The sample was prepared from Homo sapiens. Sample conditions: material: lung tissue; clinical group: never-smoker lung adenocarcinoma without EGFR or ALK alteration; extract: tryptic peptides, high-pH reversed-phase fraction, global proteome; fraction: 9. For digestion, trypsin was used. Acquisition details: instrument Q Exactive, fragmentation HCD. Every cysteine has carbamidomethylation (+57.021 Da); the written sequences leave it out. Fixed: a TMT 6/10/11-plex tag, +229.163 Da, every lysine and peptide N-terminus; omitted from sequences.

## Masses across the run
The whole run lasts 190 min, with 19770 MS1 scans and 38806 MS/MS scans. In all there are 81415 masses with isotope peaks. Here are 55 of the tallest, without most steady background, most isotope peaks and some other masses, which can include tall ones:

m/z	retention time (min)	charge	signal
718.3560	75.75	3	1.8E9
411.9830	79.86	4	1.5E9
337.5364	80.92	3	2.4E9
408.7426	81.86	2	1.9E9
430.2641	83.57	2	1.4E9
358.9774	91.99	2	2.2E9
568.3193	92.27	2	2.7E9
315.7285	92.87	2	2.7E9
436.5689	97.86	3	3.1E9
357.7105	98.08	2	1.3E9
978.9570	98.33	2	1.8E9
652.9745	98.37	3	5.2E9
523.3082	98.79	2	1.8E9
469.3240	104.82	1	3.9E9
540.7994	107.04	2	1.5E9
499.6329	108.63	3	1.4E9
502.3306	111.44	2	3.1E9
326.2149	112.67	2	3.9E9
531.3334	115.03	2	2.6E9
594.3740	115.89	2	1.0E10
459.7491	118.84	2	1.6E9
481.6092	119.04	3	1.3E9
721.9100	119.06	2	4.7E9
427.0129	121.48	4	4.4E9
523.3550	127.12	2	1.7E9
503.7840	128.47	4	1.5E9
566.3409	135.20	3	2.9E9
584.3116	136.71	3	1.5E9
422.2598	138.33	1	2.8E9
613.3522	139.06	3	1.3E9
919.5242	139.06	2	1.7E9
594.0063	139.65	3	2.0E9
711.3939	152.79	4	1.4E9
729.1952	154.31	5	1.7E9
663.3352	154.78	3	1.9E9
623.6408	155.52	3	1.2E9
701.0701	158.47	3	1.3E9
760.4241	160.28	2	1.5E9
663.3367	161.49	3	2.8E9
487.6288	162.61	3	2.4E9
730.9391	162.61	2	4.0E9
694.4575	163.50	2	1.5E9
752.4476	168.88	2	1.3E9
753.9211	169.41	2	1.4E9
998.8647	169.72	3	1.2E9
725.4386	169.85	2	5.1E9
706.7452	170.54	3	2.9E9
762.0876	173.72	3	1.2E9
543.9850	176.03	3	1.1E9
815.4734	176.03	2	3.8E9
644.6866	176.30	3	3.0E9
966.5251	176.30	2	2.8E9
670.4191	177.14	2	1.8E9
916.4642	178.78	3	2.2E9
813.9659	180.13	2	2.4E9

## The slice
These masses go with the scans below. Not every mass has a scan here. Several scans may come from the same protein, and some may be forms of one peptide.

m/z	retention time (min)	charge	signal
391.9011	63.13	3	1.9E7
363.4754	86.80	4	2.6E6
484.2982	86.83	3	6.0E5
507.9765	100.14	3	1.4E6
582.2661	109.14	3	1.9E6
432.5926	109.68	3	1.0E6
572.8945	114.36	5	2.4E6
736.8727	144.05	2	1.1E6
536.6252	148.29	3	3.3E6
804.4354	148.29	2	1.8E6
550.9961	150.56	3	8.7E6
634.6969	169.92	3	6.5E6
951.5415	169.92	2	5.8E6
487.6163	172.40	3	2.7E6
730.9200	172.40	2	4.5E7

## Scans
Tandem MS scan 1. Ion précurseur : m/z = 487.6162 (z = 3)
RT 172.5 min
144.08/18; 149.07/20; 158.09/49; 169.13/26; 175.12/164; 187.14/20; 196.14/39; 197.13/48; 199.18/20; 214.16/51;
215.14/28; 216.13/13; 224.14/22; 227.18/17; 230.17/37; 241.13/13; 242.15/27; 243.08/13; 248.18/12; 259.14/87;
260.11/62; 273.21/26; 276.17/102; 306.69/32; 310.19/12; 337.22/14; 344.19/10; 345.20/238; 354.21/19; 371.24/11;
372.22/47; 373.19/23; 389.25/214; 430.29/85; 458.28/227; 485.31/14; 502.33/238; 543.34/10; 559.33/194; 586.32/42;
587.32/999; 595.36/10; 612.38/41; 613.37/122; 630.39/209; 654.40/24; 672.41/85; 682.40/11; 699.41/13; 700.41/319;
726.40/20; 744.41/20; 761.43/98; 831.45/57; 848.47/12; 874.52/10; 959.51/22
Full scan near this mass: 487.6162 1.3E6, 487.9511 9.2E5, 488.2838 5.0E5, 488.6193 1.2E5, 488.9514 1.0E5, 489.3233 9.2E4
Matches:
  DLEIMQILTR | 99%
Protein: Caspase-7 (CASP7, P55210)
Labelled peaks:
158.09 → y1-NH3
175.12 → y1
187.14 → internal LT-CO
197.13 → internal LT-H2O
199.18 → internal IL-CO
214.16 → internal QI-CO
215.14 → internal LT
227.18 → internal IL
230.17 → tag ion
242.15 → internal QI
259.14 → y2-NH3
260.11 → internal MQ
276.17 → y2
306.69 → y5-H2O++
345.20 → b1
371.24 → y3-H2O
372.22 → y3-NH3
373.19 → internal IMQ
389.25 → y3
430.29 → a2
458.28 → b2
485.31 → y4-NH3
502.33 → y4
559.33 → a3
587.32 → b3
612.38 → y5-H2O
613.37 → y5-NH3
630.39 → y5
672.41 → a4
682.40 → b4-H2O
700.41 → b4
744.41 → y6-NH3
761.43 → y6
831.45 → b5
874.52 → y7
959.51 → b6

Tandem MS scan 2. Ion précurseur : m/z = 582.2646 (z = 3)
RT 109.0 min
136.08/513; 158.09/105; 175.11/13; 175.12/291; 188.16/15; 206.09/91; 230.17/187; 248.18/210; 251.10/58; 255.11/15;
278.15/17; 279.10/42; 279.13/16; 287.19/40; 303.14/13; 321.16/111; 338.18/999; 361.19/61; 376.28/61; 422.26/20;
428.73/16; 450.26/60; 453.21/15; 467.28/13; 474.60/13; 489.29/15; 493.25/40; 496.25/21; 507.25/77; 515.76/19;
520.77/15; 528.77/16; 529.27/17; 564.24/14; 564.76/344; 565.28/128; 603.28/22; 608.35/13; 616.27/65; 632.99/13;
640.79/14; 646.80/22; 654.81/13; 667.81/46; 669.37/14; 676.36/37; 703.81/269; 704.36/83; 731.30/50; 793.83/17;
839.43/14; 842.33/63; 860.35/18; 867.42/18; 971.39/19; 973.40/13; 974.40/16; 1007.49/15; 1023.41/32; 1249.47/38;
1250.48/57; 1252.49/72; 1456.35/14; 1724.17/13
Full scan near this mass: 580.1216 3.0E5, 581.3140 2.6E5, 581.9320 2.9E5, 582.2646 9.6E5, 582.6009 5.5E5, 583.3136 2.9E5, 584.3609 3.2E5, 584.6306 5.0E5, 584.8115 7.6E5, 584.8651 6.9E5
Matches: not identified

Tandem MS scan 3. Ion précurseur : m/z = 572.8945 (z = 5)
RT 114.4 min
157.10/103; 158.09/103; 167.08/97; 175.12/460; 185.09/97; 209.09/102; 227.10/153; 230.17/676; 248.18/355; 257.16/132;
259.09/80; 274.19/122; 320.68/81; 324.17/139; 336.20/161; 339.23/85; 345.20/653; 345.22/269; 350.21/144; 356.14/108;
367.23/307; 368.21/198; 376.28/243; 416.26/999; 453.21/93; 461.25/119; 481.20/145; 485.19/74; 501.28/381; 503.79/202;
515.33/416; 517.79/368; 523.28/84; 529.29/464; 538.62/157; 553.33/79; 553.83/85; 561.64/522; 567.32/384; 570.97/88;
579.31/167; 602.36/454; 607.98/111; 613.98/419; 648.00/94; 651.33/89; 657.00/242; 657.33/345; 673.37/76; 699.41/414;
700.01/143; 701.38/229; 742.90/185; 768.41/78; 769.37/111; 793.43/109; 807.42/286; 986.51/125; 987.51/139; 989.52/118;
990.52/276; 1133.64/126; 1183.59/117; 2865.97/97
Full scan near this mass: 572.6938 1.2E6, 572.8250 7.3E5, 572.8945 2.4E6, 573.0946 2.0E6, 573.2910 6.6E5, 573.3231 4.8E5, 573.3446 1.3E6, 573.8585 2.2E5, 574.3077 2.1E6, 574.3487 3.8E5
Matches:
  HPDRWIVPGGGM[Oxidation]EPEEEPSVAAVR | 90%
Protein: Diphosphoinositol polyphosphate phosphohydrolase 1 (NUDT3, O95989)
Labelled peaks:
158.09 → y1-NH3
175.12 → y1
230.17 → tag ion
257.16 → y2-NH3
274.19 → y2
339.23 → a1
345.22 → y3
350.21 → y7++
356.14 → internal EPE
367.23 → b1
368.21 → b4++
416.26 → y4
461.25 → b5++
485.19 → internal EPEE
515.33 → y5
517.79 → b6++
567.32 → b7++
579.31 → b3
602.36 → y6
699.41 → y7
701.38 → b11++
1133.64 → b7
1183.59 → y11

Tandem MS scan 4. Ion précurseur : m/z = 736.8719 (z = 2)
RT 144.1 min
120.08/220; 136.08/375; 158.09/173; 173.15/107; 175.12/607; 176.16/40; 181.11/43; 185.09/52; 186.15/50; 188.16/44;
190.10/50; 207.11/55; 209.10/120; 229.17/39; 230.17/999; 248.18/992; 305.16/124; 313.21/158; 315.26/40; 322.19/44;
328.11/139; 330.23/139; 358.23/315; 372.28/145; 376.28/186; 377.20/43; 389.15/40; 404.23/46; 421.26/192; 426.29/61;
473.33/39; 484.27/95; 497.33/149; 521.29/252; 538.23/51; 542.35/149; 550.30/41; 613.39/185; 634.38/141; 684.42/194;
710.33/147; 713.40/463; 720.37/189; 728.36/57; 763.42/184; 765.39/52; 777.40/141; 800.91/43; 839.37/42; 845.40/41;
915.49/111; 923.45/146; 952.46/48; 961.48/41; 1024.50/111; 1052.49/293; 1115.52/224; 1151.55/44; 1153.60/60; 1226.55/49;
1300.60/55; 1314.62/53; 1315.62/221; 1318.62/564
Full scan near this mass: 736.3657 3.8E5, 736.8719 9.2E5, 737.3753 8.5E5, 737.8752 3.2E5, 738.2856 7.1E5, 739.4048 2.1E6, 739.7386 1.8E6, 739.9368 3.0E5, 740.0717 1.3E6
Matches:
  QYLECEVFR | 99%
Protein: Interferon-induced protein 44-like (IFI44L, Q53G44)
Labelled peaks:
120.08 → imm. F
136.08 → imm. Y
158.09 → y1-NH3
175.12 → y1
230.17 → tag ion
305.16 → y2-NH3
322.19 → y2
330.23 → a1
358.23 → b1
389.15 → internal CEV
404.23 → y3-NH3
421.26 → y3
521.29 → b2
550.30 → y4
634.38 → b3
710.33 → y5
728.36 → p-NH3++
763.42 → b4
839.37 → y6
923.45 → b5
952.46 → y7
1024.50 → a6
1052.49 → b6
1115.52 → y8

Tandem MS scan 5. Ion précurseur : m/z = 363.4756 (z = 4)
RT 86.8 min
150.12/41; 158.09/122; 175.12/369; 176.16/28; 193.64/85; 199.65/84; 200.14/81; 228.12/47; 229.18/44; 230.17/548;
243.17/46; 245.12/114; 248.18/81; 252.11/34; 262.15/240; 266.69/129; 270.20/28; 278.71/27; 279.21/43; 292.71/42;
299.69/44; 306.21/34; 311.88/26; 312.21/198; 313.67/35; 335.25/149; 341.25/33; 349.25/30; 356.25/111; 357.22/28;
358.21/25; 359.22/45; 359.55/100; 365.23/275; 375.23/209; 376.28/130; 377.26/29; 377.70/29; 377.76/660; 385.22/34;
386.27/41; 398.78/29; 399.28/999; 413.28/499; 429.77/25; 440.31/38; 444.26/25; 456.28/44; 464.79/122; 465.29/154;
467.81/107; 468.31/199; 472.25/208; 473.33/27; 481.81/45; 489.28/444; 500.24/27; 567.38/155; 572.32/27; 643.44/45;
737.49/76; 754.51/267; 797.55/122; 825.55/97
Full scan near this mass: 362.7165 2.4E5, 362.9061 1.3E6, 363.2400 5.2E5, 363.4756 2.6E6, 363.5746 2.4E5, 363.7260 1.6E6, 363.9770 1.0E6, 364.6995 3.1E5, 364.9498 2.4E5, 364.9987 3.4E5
Matches:
  RVVLGAHNLSR | 99%
Protein: Neutrophil elastase (ELANE, P08246)
Labelled peaks:
158.09 → y1-NH3
175.12 → y1
193.64 → b1++
230.17 → tag ion
243.17 → b2++
245.12 → y2-NH3
252.11 → internal HN
262.15 → y2
292.71 → b3++
313.67 → y5++
349.25 → b4++
357.22 → y3-H2O
358.21 → y3-NH3
359.22 → p-NH3++++
359.55 → b8+++
375.23 → y3
377.70 → y7++
377.76 → b5++
386.27 → b1
413.28 → b6++
468.31 → b2-NH3
472.25 → y4-NH3
481.81 → b7++
489.28 → y4
567.38 → b3-NH3
737.49 → b5-NH3
754.51 → b5
797.55 → a6
825.55 → b6

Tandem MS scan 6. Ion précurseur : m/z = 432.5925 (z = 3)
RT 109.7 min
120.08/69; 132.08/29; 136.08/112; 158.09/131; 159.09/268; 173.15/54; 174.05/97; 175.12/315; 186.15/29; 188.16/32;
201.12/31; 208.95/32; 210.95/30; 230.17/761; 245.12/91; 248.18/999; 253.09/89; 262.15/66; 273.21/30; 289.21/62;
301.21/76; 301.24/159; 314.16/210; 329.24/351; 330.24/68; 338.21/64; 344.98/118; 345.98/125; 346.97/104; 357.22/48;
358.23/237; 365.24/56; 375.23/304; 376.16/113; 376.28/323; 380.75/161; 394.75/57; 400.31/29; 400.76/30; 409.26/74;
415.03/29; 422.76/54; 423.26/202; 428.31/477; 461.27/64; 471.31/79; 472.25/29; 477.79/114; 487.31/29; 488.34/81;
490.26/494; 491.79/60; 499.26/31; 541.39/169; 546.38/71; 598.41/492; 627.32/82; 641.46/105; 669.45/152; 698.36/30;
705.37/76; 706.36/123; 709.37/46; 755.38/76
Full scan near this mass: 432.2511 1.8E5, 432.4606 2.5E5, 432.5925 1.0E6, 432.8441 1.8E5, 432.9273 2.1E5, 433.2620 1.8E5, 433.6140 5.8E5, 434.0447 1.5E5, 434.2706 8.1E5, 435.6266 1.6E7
Compared with scan 5, this peptide measures about 155.12 Da lighter. Recurring here: scan 5's y1, y2 and y3.
Matches:
  VVLGAHN[Deamidated]LSR | 99%
Protein: Neutrophil elastase (ELANE, P08246)
Labelled peaks:
158.09 → y1-NH3
175.12 → y1
201.12 → internal LS
230.17 → tag ion
245.12 → y2-NH3
253.09 → internal HN[Deamidated]
262.15 → y2
301.24 → a1
314.16 → y5++
329.24 → b1
357.22 → y3-H2O
375.23 → y3
394.75 → b6-H2O++
400.31 → a2
428.31 → b2
461.27 → b7++
472.25 → y4-H2O
490.26 → y4
541.39 → b3
598.41 → b4
627.32 → y5
641.46 → a5
669.45 → b5
698.36 → y6
755.38 → y7

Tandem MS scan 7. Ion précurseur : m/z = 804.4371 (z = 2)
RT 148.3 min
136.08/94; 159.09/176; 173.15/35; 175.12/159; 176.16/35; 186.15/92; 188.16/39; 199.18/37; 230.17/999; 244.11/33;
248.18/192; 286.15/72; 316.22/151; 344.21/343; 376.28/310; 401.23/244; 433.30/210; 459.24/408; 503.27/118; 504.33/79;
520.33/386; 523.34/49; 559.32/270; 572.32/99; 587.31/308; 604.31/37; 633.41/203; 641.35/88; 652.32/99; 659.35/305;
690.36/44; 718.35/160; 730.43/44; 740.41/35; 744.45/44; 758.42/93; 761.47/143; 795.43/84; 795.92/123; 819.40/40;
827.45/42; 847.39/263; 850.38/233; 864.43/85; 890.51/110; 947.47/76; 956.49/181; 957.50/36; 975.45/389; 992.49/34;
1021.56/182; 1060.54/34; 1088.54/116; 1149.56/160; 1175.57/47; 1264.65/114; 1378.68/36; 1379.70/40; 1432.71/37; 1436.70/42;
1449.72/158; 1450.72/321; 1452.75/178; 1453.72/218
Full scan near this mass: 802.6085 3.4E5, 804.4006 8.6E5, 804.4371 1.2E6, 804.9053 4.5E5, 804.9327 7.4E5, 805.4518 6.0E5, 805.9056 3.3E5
Matches:
  NGWMEQISGK | 99%
Protein: Heterochromatin protein 1-binding protein 3 (HP1BP3, Q5SSJ5)
Labelled peaks:
159.09 → imm. W
230.17 → tag ion
244.11 → internal GW
316.22 → a1
344.21 → b1
376.28 → y1
401.23 → b2
433.30 → y2
520.33 → y3
559.32 → a3
587.31 → b3
633.41 → y4
690.36 → a4
718.35 → b4
744.45 → y5-NH3
761.47 → y5
795.43 → p-H2O++
795.92 → p-NH3++
819.40 → a5
847.39 → b5
890.51 → y6
947.47 → a6
975.45 → b6
1021.56 → y7
1060.54 → a7
1088.54 → b7
1175.57 → b8
1264.65 → y9

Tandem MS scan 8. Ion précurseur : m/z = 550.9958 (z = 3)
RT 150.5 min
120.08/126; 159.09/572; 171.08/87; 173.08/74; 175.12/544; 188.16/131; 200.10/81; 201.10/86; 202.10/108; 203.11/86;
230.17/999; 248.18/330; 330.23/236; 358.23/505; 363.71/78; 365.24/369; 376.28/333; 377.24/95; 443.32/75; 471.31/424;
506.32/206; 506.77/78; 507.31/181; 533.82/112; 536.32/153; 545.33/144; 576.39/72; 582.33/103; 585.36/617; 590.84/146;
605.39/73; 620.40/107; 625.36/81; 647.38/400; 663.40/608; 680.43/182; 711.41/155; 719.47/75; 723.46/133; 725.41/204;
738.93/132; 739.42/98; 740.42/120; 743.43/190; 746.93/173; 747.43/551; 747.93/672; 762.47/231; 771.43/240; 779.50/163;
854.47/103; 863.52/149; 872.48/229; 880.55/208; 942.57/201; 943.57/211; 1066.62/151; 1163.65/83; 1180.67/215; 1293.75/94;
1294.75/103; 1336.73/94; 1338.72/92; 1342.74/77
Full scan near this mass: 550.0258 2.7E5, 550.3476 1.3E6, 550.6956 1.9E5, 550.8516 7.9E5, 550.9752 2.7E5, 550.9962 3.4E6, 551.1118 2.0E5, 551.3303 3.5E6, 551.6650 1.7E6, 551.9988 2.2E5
Matches: no confident match

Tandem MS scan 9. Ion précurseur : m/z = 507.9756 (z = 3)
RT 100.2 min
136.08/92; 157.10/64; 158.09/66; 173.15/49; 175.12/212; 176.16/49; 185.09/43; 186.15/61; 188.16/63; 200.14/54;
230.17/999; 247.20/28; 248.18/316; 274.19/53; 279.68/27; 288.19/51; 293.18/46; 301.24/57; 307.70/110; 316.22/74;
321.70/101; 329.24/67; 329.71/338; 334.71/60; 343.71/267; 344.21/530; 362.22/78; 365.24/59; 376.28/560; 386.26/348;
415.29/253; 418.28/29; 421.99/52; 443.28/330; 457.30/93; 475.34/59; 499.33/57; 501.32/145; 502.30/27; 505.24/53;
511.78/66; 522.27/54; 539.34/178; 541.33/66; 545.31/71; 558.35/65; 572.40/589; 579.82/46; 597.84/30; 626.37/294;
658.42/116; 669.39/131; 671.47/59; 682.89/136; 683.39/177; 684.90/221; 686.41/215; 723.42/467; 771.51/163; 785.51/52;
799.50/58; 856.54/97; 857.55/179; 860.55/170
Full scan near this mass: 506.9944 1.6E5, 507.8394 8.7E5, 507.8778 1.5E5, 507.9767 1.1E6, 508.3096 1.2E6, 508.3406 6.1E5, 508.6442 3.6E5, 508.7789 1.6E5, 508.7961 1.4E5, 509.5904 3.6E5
Matches:
  RATQIPSYK | 99%
Protein: Prostatic acid phosphatase (ACP3, P15309)
Labelled peaks:
136.08 → imm. Y
230.17 → tag ion
279.68 → b3++
334.71 → b4-H2O++
343.71 → b4++
362.22 → y4++
376.28 → y1
502.30 → p-NH3+++
539.34 → y2
541.33 → b3-NH3
558.35 → b3
626.37 → y3
658.42 → a4
669.39 → b4-NH3
686.41 → b4
723.42 → y4
771.51 → a5
799.50 → b5

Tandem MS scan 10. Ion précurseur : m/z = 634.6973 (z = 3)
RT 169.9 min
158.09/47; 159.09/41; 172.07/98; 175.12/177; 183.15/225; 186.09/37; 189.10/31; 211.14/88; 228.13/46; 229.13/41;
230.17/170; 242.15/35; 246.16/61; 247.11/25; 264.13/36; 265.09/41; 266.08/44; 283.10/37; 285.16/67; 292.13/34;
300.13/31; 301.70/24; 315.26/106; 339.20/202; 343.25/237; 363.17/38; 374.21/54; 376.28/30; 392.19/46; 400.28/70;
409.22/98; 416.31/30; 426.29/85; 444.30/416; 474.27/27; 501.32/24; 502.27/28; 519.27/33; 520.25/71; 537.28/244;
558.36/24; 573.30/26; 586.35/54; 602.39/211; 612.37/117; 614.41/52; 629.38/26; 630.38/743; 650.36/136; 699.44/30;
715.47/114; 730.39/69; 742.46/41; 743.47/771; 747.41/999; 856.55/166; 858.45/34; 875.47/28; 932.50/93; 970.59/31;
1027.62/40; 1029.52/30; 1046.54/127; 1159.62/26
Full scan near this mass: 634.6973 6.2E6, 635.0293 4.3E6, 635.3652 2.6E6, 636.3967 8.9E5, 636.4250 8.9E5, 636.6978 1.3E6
Matches:
  ITWLLNGQPIQYAR | 99%
Protein: Myosin light chain kinase, smooth muscle (MYLK, Q15746)
Labelled peaks:
158.09 → y1-NH3
159.09 → imm. W
172.07 → internal NG
175.12 → y1
183.15 → internal PI-CO
186.09 → internal GQ
211.14 → internal PI
228.13 → internal LN
229.13 → y2-NH3
230.17 → tag ion
242.15 → internal IQ
246.16 → y2
264.13 → internal QY-CO
285.16 → internal LNG
292.13 → internal QY
300.13 → internal NGQ
315.26 → a1
339.20 → internal QPI
343.25 → b1
363.17 → internal QYA
374.21 → y6++
392.19 → y3-NH3
409.22 → y3
416.31 → a2
426.29 → b2-H2O
444.30 → b2
502.27 → internal PIQY
519.27 → y4-H2O
520.25 → y4-NH3
537.28 → y4
573.30 → internal PIQYA
602.39 → a3
612.37 → b3-H2O
630.38 → b3
650.36 → y5
715.47 → a4
730.39 → y6-NH3
743.47 → b4
747.41 → y6
856.55 → b5
858.45 → y7-NH3
875.47 → y7
932.50 → y8
970.59 → b6
1027.62 → b7
1029.52 → y9-NH3
1046.54 → y9
1159.62 → y10

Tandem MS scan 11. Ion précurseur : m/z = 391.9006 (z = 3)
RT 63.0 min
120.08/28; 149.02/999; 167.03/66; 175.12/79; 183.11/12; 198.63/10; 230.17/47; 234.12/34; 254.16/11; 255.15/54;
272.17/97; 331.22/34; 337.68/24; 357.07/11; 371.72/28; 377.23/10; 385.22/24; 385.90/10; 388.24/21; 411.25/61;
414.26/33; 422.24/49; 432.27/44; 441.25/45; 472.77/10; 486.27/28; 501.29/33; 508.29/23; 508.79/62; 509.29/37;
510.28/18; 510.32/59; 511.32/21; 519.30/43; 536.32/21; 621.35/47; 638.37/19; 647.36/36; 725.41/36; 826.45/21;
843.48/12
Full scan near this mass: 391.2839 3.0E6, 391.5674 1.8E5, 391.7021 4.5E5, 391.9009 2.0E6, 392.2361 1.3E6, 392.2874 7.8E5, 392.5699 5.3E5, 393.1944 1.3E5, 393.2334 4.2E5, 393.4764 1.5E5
Matches:
  TTSQVRPR | 99%
Protein: Platelet factor 4 variant (PF4V1, P10720) (or a close relative)
Labelled peaks:
175.12 → y1
230.17 → tag ion
254.16 → y2-H2O
255.15 → y2-NH3
272.17 → y2
331.22 → b1
371.72 → y6++
385.90 → p-H2O+++
411.25 → y3-NH3
414.26 → b2-H2O
422.24 → y7++
432.27 → b2
501.29 → b3-H2O
519.30 → b3
638.37 → y5-NH3
647.36 → b4
725.41 → y6-NH3
826.45 → y7-NH3
843.48 → y7

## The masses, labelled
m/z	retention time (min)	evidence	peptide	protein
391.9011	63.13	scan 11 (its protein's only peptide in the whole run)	TTSQVRPR	PF4V1 (or a close relative) (rests on one peptide)
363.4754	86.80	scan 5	RVVLGAHNLSR	ELANE
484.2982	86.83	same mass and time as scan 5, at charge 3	RVVLGAHNLSR	ELANE
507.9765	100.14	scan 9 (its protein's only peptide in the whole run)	RATQIPSYK	ACP3 (rests on one peptide)
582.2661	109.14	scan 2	unknown	-
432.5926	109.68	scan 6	VVLGAHN[Deamidated]LSR	ELANE
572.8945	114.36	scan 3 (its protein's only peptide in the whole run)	HPDRWIVPGGGM[Oxidation]EPEEEPSVAAVR	NUDT3 (rests on one peptide)
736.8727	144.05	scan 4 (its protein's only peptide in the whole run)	QYLECEVFR	IFI44L (rests on one peptide)
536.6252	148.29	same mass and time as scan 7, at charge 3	NGWMEQISGK	HP1BP3
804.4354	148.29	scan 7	NGWMEQISGK	HP1BP3
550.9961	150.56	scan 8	unknown	-
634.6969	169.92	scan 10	ITWLLNGQPIQYAR	MYLK
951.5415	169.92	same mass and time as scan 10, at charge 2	ITWLLNGQPIQYAR	MYLK
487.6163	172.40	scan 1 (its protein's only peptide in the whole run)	DLEIMQILTR	CASP7 (rests on one peptide)
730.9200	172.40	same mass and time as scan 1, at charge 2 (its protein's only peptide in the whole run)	DLEIMQILTR	CASP7 (rests on one peptide)

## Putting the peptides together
- Scans 5 and 6: 2 peptides of Neutrophil elastase (ELANE, P08246). These scans cover residues 81-91 of its 267 residues.